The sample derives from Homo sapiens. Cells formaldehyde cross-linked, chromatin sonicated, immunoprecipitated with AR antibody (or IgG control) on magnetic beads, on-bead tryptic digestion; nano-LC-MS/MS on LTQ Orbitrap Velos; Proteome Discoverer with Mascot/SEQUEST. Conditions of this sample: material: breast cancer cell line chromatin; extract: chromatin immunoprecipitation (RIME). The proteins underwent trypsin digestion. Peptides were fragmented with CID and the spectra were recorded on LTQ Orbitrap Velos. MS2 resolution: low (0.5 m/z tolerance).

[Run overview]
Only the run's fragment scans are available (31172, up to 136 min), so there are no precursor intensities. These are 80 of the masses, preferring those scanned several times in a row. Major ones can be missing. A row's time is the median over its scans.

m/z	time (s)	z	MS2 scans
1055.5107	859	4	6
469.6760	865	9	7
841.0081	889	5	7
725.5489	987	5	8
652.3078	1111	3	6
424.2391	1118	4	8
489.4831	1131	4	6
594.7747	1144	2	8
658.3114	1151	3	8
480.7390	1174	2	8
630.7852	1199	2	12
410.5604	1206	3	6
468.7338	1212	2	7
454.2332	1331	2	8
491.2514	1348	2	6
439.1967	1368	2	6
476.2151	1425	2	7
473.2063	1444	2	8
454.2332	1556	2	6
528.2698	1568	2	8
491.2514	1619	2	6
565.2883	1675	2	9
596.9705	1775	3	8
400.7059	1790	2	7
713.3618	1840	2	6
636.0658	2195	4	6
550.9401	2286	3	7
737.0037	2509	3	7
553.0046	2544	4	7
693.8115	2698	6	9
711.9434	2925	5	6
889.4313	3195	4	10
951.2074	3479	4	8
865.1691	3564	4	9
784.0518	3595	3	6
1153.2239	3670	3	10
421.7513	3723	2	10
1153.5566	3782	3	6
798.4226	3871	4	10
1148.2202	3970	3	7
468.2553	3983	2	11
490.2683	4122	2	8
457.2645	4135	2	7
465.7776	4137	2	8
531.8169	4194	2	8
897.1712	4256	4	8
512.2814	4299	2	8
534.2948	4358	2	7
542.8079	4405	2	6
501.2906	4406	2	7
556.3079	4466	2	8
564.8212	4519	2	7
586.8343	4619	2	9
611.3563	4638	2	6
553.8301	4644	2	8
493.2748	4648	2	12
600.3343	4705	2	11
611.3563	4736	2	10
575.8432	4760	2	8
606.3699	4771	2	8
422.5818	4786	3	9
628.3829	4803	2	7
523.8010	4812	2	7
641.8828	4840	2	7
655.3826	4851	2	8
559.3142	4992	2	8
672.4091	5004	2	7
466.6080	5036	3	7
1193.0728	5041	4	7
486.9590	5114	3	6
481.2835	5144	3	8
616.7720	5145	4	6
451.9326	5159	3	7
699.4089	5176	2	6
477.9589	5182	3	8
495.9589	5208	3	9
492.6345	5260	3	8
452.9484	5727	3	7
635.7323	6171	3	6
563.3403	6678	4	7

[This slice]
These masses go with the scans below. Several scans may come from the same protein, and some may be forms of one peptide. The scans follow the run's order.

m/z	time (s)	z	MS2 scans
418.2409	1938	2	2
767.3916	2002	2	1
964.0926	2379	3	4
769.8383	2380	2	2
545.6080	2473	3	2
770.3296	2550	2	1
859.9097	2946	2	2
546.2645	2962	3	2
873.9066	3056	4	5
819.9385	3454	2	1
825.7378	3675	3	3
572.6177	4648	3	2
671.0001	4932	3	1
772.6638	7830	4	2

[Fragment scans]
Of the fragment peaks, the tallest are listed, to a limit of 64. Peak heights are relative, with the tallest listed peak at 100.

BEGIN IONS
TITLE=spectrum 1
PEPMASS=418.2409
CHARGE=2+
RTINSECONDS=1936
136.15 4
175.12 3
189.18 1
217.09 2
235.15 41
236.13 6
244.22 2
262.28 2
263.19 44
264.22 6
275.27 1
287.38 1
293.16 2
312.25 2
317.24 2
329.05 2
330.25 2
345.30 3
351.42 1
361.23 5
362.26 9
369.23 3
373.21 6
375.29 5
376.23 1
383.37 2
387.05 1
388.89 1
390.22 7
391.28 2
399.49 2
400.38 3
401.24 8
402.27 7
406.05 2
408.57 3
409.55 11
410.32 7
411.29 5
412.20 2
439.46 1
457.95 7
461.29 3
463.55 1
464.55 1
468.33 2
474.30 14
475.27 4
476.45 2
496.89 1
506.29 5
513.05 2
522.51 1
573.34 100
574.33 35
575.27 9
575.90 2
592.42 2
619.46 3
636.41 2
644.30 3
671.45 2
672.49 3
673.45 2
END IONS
Ranked matches: {"YVVVMPK": 0.95}
Source protein: Heterogeneous nuclear ribonucleoprotein L (HNRNPL, P14866)
Annotated peaks: 375.29 = y(3); 474.30 = y(4); 573.34 = y(5); 672.49 = y(6); 263.19 = b(2); 362.26 = b(3); 461.29 = b(4); 235.15 = a(2); 409.55 = precursor-H2O++; 376.23 = y(3) 13C; 475.27 = y(4) 13C; 574.33 = y(5) 13C; 673.45 = y(6) 13C

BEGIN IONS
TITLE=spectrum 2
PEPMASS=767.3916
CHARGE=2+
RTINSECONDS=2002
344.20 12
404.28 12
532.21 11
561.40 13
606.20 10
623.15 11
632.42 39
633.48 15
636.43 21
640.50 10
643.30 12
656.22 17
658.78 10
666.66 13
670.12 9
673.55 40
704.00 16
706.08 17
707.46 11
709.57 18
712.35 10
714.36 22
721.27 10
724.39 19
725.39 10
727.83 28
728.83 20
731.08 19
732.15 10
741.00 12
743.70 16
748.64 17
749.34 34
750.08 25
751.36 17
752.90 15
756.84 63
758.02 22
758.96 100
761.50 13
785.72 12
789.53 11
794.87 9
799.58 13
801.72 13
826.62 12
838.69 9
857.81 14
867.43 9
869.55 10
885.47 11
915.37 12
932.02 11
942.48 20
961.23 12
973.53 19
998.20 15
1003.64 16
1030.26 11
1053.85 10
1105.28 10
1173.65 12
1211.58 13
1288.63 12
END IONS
Ranked matches: {"STTNQQEIASLDVK": 0.99}
Source protein: SWI/SNF-related matrix-associated actin-dependent regulator of chromatin subfamily D member 2 (SMARCD2, Q92925)
Annotated peaks: 561.40 = y(5); 632.42 = y(6); 673.55 = y(12)++; 404.28 = b(4); 532.21 = b(5); 789.53 = b(7); 973.53 = b(9); 1173.65 = b(11); 1288.63 = b(12); 344.20 = y(3)-NH3; 643.30 = b(6)-NH3; 885.47 = b(8)-NH3; 633.48 = y(6) 13C

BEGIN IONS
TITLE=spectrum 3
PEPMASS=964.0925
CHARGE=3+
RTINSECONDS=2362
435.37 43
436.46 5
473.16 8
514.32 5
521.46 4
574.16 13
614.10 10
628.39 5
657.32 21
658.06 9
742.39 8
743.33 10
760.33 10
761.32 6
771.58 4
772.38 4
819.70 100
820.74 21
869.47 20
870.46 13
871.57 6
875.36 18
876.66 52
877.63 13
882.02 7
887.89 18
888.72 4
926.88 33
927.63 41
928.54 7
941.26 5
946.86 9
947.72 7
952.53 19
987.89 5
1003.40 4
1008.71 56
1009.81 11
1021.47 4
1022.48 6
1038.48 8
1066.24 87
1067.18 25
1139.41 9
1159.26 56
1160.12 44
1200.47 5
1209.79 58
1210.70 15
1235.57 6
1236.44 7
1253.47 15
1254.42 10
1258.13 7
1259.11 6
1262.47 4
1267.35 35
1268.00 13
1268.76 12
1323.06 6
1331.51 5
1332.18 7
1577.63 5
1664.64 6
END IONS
Ranked matches: {"NDQDTWDYTNPNLSGQGDPGSNPNKR": 0.99}
Source protein: Heterogeneous nuclear ribonucleoprotein L (HNRNPL, P14866)
Annotated peaks: 514.32 = y(4); 628.39 = y(5); 772.38 = y(7); 869.47 = y(8); 435.37 = y(8)++; 521.46 = y(10)++; 614.10 = y(12)++; 657.32 = y(13)++; 819.70 = y(16)++; 876.66 = y(17)++; 926.88 = y(18)++; 1008.71 = y(19)++; 1066.24 = y(20)++; 1159.26 = y(21)++; 1209.79 = y(22)++; 1267.35 = y(23)++; 887.89 = y(24)+++; 473.16 = b(4); 574.16 = b(5); 760.33 = b(6); 875.36 = b(7); 1038.48 = b(8); 1139.41 = b(9); 1253.47 = b(10); 1577.63 = b(13); 1664.64 = b(14); 1258.13 = y(23)-H2O++; 742.39 = b(6)-H2O; 743.33 = b(6)-NH3; 1021.47 = b(8)-NH3; 1235.57 = b(10)-H2O; 1236.44 = b(10)-NH3; 761.32 = b(6) 13C; 870.46 = y(8) 13C; 1254.42 = b(10) 13C

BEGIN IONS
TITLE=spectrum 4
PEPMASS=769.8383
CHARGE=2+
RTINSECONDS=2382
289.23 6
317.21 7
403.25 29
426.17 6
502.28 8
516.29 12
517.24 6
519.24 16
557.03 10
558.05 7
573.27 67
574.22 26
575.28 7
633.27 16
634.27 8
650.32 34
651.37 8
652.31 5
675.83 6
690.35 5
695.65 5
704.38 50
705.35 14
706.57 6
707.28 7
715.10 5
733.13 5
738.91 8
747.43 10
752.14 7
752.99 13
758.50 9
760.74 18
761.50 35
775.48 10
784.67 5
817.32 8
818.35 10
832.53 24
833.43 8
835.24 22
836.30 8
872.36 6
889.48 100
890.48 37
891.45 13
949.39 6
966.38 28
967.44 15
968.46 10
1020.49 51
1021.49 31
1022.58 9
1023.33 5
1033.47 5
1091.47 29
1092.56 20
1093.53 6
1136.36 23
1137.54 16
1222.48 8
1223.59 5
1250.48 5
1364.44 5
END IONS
Ranked matches: {"MGQMAMGGAMGINNR": 0.99}
Source protein: Non-POU domain-containing octamer-binding protein (NONO, Q15233)
Annotated peaks: 403.25 = y(3); 516.29 = y(4); 573.27 = y(5); 704.38 = y(6); 775.48 = y(7); 832.53 = y(8); 889.48 = y(9); 1020.49 = y(10); 1091.47 = y(11); 1222.48 = y(12); 675.83 = y(13)++; 317.21 = b(3); 519.24 = b(5); 650.32 = b(6); 707.28 = b(7); 835.24 = b(9); 966.38 = b(10); 1136.36 = b(12); 1250.48 = b(13); 1364.44 = b(14); 872.36 = y(9)-NH3; 502.28 = b(5)-NH3; 633.27 = b(6)-NH3; 690.35 = b(7)-NH3; 817.32 = b(9)-H2O; 818.35 = b(9)-NH3; 949.39 = b(10)-NH3; 760.74 = precursor-H2O++; 517.24 = y(4) 13C; 574.22 = y(5) 13C; 634.27 = b(6)-NH3 13C; 651.37 = b(6) 13C; 705.35 = y(6) 13C; 833.43 = y(8) 13C; 836.30 = b(9) 13C; 890.48 = y(9) 13C; 967.44 = b(10) 13C; 1021.49 = y(10) 13C; 1092.56 = y(11) 13C; 1137.54 = b(12) 13C; 1223.59 = y(12) 13C

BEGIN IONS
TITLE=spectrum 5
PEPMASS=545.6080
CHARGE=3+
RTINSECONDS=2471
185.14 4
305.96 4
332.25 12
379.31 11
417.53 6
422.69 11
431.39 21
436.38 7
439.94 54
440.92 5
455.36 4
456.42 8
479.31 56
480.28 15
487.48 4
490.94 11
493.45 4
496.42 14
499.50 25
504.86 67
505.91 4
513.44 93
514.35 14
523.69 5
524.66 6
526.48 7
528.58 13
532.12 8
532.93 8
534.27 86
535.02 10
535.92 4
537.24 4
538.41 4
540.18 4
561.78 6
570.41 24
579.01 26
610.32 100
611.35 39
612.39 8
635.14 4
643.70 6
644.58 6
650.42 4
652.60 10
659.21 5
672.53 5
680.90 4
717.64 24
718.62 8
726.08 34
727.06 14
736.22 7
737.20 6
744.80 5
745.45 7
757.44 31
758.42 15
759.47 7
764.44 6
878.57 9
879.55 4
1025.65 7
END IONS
Ranked matches: {"AITHLNNNFMFGQK": 0.99}
Source protein: Heterogeneous nuclear ribonucleoprotein L (HNRNPL, P14866)
Annotated peaks: 332.25 = y(3); 479.31 = y(4); 610.32 = y(5); 757.44 = y(6); 379.31 = y(6)++; 436.38 = y(7)++; 493.45 = y(8)++; 726.08 = y(12)++; 185.14 = b(2); 650.42 = b(6); 764.44 = b(7); 878.57 = b(8); 439.94 = b(8)++; 1025.65 = b(9); 513.44 = b(9)++; 579.01 = b(10)++; 652.60 = b(11)++; 680.90 = b(12)++; 480.28 = y(4) 13C; 611.35 = y(5) 13C; 758.42 = y(6) 13C; 879.55 = b(8) 13C

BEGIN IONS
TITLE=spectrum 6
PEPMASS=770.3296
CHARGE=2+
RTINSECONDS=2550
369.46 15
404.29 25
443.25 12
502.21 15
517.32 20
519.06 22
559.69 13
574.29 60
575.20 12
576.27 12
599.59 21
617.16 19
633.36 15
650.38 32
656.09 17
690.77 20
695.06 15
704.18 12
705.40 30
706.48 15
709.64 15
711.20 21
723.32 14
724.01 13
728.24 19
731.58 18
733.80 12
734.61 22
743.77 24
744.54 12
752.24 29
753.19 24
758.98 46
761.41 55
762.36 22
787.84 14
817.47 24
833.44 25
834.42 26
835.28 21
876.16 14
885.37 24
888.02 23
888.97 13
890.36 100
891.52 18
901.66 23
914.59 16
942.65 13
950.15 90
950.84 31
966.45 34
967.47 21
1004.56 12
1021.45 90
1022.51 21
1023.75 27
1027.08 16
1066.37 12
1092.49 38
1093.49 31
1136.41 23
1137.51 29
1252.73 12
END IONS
Compared with scan 4, the neutral mass is about 0.98 Da heavier. Shared peaks include scan 4's b(5), b(6), b(10) and b(12).
Ranked matches: {"MGQMAMGGAMGINN[Deamidated]R": 0.75, "MGQMAMGGAMGIN[Deamidated]NR": 0.20}
Source protein: Non-POU domain-containing octamer-binding protein (NONO, Q15233)
Annotated peaks (top candidate): 404.29 = y(3); 517.32 = y(4); 574.29 = y(5); 705.40 = y(6); 833.44 = y(8); 890.36 = y(9); 1021.45 = y(10); 1092.49 = y(11); 519.06 = b(5); 650.38 = b(6); 966.45 = b(10); 1136.41 = b(12); 502.21 = b(5)-NH3; 633.36 = b(6)-NH3; 761.41 = precursor-H2O++; 575.20 = y(5) 13C; 706.48 = y(6) 13C; 891.52 = y(9) 13C; 967.47 = b(10) 13C; 1022.51 = y(10) 13C; 1093.49 = y(11) 13C

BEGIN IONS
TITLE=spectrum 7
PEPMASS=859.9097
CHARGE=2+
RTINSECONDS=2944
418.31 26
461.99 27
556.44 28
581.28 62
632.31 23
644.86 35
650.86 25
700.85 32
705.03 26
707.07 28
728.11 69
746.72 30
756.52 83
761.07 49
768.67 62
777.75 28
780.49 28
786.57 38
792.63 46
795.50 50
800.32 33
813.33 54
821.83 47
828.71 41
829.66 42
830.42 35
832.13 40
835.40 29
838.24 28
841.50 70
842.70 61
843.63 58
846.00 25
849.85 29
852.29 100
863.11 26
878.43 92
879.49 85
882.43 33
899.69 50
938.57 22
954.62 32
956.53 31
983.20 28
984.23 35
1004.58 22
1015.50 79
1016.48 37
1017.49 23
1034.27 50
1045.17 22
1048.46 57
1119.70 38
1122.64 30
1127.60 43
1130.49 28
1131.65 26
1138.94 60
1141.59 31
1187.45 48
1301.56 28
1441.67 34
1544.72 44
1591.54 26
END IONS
Ranked matches: unidentified

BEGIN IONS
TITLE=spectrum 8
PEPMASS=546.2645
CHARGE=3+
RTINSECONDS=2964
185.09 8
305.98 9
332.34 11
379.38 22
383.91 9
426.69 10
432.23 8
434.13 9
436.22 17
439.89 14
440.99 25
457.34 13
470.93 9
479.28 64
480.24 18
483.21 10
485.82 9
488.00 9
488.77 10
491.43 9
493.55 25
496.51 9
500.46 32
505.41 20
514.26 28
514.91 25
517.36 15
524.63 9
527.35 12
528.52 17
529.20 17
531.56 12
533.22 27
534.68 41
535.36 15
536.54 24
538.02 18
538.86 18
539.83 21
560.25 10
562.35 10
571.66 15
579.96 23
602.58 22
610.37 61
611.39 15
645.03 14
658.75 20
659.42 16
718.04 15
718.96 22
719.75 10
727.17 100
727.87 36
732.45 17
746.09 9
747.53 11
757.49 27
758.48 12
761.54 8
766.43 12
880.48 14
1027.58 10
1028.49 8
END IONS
Compared with scan 5, the neutral mass is about 1.97 Da heavier. Shared peaks include that scan's b(2), y(3), y(4), y(5), y(6), y(6)++ and y(7)++.
Ranked matches: {"AITHLN[Deamidated]N[Deamidated]NFMFGQK": 0.90}
Source protein: Heterogeneous nuclear ribonucleoprotein L (HNRNPL, P14866)
Annotated peaks: 332.34 = y(3); 479.28 = y(4); 610.37 = y(5); 757.49 = y(6); 379.38 = y(6)++; 436.22 = y(7)++; 727.17 = y(12)++; 185.09 = b(2); 536.54 = b(5); 766.43 = b(7); 383.91 = b(7)++; 880.48 = b(8); 440.99 = b(8)++; 1027.58 = b(9); 514.26 = b(9)++; 579.96 = b(10)++; 746.09 = b(13)++; 480.24 = y(4) 13C; 611.39 = y(5) 13C; 758.48 = y(6) 13C

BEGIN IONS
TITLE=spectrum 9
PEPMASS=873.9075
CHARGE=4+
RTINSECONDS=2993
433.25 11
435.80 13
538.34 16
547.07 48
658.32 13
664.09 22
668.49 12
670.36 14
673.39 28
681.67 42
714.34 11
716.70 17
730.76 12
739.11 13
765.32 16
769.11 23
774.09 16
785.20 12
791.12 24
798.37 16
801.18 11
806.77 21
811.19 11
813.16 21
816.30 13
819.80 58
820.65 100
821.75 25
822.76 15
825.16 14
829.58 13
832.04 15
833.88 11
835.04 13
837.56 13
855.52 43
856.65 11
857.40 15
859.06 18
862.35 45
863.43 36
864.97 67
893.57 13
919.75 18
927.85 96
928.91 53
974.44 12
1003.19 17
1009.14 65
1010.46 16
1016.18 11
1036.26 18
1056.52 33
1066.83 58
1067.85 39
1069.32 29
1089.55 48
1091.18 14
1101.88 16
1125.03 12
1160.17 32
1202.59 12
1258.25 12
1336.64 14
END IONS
Ranked matches: {"LNVFKNDQDTWDYTNPNLSGQGDPGSN[Deamidated]PNKR": 0.35, "LNVFKNDQDTWDYTNPNLSGQGDPGSNPN[Deamidated]KR": 0.35}
Source protein: Heterogeneous nuclear ribonucleoprotein L (HNRNPL, P14866), if the peptide is right
Annotated peaks (top candidate): 435.80 = y(8)++; 714.34 = y(14)++; 819.80 = y(16)++; 547.07 = y(16)+++; 1009.14 = y(19)++; 1066.83 = y(20)++; 1089.55 = y(29)+++; 681.67 = b(11)++; 739.11 = b(12)++; 927.85 = b(15)++ or y(18)++; 1056.52 = y(28)+++ or b(9)-H2O

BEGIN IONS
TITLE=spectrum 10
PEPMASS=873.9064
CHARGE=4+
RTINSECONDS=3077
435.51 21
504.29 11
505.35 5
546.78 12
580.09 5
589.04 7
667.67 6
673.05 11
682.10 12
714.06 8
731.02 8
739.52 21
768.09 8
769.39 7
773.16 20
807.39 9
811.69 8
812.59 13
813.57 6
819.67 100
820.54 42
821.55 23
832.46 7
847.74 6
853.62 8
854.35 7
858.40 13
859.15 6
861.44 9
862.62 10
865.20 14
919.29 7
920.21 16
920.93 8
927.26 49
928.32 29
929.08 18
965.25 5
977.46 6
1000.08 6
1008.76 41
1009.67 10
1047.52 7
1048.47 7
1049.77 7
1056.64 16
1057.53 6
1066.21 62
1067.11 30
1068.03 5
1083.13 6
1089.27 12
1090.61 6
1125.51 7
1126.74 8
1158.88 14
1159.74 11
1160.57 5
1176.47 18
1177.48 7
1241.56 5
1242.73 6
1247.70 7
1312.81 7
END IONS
Ranked matches: {"LN[Deamidated]VFKNDQDTWDYTNPNLSGQGDPGSNPNKR": 0.40, "LNVFKN[Deamidated]DQDTWDYTNPNLSGQGDPGSNPNKR": 0.35, "LNVFKNDQ[Deamidated]DTWDYTNPNLSGQGDPGSNPNKR": 0.05}
Source protein: Heterogeneous nuclear ribonucleoprotein L (HNRNPL, P14866)
Annotated peaks (top candidate): 435.51 = y(8)++; 714.06 = y(14)++; 819.67 = y(16)++; 546.78 = y(16)+++; 927.26 = y(18)++; 1008.76 = y(19)++; 1066.21 = y(20)++; 1158.88 = y(21)++; 773.16 = y(21)+++; 832.46 = b(7); 1176.47 = b(10); 682.10 = b(11)++; 739.52 = b(12)++; 1090.61 = b(18)++; 1312.81 = b(23)++; 1047.52 = a(9); 673.05 = y(19)+++ or b(11)-H2O++; 1177.48 = b(10) 13C

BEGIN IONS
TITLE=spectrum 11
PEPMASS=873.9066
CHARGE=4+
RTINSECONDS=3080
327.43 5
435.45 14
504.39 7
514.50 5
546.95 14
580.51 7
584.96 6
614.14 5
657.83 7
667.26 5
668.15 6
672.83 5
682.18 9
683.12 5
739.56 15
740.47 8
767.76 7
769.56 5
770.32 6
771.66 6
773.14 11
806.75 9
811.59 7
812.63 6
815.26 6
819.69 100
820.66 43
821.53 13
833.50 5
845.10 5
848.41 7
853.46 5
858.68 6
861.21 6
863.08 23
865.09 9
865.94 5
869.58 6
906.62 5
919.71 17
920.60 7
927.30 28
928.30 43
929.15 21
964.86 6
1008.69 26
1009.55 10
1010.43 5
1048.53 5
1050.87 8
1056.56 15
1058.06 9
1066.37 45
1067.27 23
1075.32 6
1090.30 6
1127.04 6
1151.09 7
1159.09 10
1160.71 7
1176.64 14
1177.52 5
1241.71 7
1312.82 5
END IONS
Ranked matches: {"LNVFKN[Deamidated]DQDTWDYTNPNLSGQGDPGSNPNKR": 0.35, "LN[Deamidated]VFKNDQDTWDYTNPNLSGQGDPGSNPNKR": 0.35, "LNVFKNDQ[Deamidated]DTWDYTNPNLSGQGDPGSNPNKR": 0.15}
Source protein: Heterogeneous nuclear ribonucleoprotein L (HNRNPL, P14866)
Annotated peaks (top candidate): 435.45 = y(8)++; 819.69 = y(16)++; 546.95 = y(16)+++; 927.30 = y(18)++; 1008.69 = y(19)++; 1066.37 = y(20)++; 1159.09 = y(21)++; 773.14 = y(21)+++; 806.75 = y(22)+++; 1176.64 = b(10); 682.18 = b(11)++; 739.56 = b(12)++; 928.30 = b(15)++; 1312.82 = b(23)++; 1177.52 = b(10) 13C

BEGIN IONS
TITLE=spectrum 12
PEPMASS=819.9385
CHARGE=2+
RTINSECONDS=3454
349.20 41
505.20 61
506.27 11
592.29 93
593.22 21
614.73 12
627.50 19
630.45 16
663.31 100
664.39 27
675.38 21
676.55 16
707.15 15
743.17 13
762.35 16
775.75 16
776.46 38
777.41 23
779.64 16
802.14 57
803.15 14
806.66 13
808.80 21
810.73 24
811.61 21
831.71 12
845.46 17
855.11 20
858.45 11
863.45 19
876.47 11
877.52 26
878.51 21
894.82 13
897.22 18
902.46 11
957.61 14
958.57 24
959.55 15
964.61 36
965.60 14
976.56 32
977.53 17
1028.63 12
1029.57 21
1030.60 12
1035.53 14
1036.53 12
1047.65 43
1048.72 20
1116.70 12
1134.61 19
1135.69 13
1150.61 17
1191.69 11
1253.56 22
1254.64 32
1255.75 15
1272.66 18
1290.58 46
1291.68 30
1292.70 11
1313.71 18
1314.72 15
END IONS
Ranked matches: {"SLLERYLTAATASVGS": 0.55}
Source protein: Tudor domain-containing protein 6 (TDRD6, O60522), if the peptide is right
Annotated peaks: 349.20 = y(4); 592.29 = y(7); 663.31 = y(8); 877.52 = y(10); 776.46 = y(15)++; 762.35 = b(6); 976.56 = b(8); 1047.65 = b(9); 1290.58 = b(12); 858.45 = b(7)-NH3; 958.57 = b(8)-H2O; 1029.57 = b(9)-H2O; 1272.66 = b(12)-H2O; 1191.69 = a(11); 593.22 = y(7) 13C; 664.39 = y(8) 13C; 977.53 = b(8) 13C; 1048.72 = b(9) 13C; 1291.68 = b(12) 13C

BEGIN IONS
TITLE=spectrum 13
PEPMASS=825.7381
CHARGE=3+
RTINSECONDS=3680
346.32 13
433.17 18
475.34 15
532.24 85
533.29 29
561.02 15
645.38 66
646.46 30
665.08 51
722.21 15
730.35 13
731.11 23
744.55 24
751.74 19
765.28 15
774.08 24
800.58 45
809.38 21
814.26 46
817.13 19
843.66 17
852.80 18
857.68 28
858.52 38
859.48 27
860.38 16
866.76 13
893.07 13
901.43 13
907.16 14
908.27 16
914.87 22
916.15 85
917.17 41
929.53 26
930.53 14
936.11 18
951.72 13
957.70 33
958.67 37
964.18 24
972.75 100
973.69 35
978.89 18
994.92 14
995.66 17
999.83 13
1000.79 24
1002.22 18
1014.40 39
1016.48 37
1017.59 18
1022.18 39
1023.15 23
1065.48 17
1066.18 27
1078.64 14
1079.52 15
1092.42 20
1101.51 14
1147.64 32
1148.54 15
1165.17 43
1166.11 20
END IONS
Ranked matches: {"AKSGGCGAGAGVGGGN[Deamidated]GALTWVN[Deamidated]NAAKK": 0.10, "AKSGGCGAGAGVGGGN[Deamidated]GALTWVNN[Deamidated]AAKK": 0.10, "AKSGGCGAGAGVGGGNGALTWVN[Deamidated]N[Deamidated]AAKK": 0.05, "EAPATQASSTTQLTDTQVLAAENK": 0.05}
Source protein: Isoform Beta-1 of DNA topoisomerase 2-beta (TOP2B, Q02880-2), if the peptide is right
Annotated peaks (top candidate): 346.32 = y(3); 858.52 = y(18)++; 1065.48 = b(25)++; 1165.17 = b(27)++; 964.18 = b(23)-H2O++

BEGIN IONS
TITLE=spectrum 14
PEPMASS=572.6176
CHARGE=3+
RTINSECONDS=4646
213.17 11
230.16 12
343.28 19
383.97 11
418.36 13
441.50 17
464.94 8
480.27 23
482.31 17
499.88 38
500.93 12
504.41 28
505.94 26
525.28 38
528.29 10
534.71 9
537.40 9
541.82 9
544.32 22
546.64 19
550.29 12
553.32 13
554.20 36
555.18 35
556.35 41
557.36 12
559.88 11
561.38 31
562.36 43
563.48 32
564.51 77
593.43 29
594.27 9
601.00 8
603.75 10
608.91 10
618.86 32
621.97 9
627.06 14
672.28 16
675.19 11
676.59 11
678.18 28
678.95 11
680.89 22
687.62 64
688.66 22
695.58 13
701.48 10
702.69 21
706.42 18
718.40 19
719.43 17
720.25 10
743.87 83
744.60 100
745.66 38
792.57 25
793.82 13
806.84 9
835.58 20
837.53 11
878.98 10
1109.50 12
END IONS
Ranked matches: {"EPTPELVEDRKGSCR": 0.90}
Source protein: DENN domain-containing protein 2A (DENND2A, Q9ULE3)
Annotated peaks: 550.29 = y(5); 706.42 = y(6); 525.28 = y(9)++; 793.82 = y(14)++; 554.20 = b(5); 383.97 = b(7)++; 505.94 = b(9)++; 676.59 = b(12)++

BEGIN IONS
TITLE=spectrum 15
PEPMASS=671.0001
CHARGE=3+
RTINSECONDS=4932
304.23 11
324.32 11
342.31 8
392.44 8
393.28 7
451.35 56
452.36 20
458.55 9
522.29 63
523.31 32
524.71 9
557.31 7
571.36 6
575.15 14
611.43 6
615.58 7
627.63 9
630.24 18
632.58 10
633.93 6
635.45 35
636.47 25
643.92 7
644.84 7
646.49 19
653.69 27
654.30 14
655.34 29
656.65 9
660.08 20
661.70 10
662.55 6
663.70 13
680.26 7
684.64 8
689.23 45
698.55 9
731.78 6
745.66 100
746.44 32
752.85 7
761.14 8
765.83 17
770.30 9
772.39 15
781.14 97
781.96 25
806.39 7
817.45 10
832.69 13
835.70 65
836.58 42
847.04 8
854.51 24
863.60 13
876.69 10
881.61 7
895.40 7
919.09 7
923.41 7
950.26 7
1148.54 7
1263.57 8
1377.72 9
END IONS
Ranked matches: {"ELVPESQAYMDLLAFER": 0.99}
Source protein: SWI/SNF-related matrix-associated actin-dependent regulator of chromatin subfamily D member 2 (SMARCD2, Q92925) (or a close relative)
Annotated peaks: 304.23 = y(2); 451.35 = y(3); 522.29 = y(4); 635.45 = y(5); 863.60 = y(7); 835.70 = y(14)++; 342.31 = b(3); 655.34 = b(6); 392.44 = b(7)++; 854.51 = b(8); 1148.54 = b(10); 575.15 = b(10)++; 1263.57 = b(11); 632.58 = b(11)++; 689.23 = b(12)++; 745.66 = b(13)++; 781.14 = b(14)++; 919.09 = b(16)++; 324.32 = b(3)-H2O; 452.36 = y(3) 13C

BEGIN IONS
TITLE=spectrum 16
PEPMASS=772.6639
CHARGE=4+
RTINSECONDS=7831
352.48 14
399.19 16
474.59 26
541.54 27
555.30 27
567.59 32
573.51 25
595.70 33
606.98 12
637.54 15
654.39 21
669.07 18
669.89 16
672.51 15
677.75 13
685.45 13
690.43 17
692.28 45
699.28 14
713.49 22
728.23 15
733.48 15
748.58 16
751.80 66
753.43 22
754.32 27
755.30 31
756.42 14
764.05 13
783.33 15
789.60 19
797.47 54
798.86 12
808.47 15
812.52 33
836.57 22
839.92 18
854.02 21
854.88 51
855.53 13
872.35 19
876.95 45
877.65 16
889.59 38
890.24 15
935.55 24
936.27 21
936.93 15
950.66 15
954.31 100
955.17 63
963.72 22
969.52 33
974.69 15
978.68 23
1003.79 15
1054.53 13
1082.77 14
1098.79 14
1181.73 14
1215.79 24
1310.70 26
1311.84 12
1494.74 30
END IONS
Ranked matches: {"GLIDGVVEADLVEALQEFGPISYVVVMPK": 0.99}
Source protein: Heterogeneous nuclear ribonucleoprotein L (HNRNPL, P14866)
Annotated peaks: 573.51 = y(5); 672.51 = y(6); 595.70 = y(11)++; 669.07 = y(12)++; 733.48 = y(13)++; 797.47 = y(14)++; 854.02 = y(15)++; 889.59 = y(16)++; 954.31 = y(17)++; 1003.79 = y(18)++; 399.19 = b(4); 555.30 = b(6); 654.39 = b(7); 783.33 = b(8); 969.52 = b(10); 1082.77 = b(11); 1181.73 = b(12); 1310.70 = b(13); 1494.74 = b(15); 876.95 = b(17)++; 978.68 = b(19)++; 836.57 = b(9)-H2O; 1311.84 = b(13) 13C

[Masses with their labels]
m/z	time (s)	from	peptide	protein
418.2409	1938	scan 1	YVVVMPK	HNRNPL
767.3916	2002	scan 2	STTNQQEIASLDVK	SMARCD2
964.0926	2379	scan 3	NDQDTWDYTNPNLSGQGDPGSNPNKR	HNRNPL
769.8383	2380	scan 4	MGQMAMGGAMGINNR	NONO
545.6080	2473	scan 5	AITHLNNNFMFGQK	HNRNPL
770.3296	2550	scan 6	MGQMAMGGAMGINN[Deamidated]R (site uncertain)	NONO
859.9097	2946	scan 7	no label	-
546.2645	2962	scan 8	AITHLN[Deamidated]N[Deamidated]NFMFGQK	HNRNPL
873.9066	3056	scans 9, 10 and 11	LN[Deamidated]VFKNDQDTWDYTNPNLSGQGDPGSNPNKR (site uncertain)	HNRNPL
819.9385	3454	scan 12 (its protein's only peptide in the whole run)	SLLERYLTAATASVGS (uncertain)	TDRD6, if the peptide is right (rests on one peptide)
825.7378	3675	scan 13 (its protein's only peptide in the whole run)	AKSGGCGAGAGVGGGN[Deamidated]GALTWVN[Deamidated]NAAKK (only a guess)	TOP2B, if the peptide is right (rests on one peptide)
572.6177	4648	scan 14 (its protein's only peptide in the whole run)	EPTPELVEDRKGSCR	DENND2A (rests on one peptide)
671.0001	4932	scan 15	ELVPESQAYMDLLAFER	SMARCD2 (or a close relative)
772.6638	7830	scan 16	GLIDGVVEADLVEALQEFGPISYVVVMPK	HNRNPL

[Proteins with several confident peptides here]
- Scans 1, 3, 5, 8, 10, 11 and 16: 5 peptides of Heterogeneous nuclear ribonucleoprotein L (HNRNPL, P14866). These scans cover residues 108-136, 273-303 and 435-448 of its 589 residues. Scan 9 may belong here too.
- Scans 2 and 15: 2 peptides of SWI/SNF-related matrix-associated actin-dependent regulator of chromatin subfamily D member 2 (SMARCD2, Q92925). These scans cover residues 151-167 and 426-439 of its 531 residues. 1 of the peptides could also come from a close relative.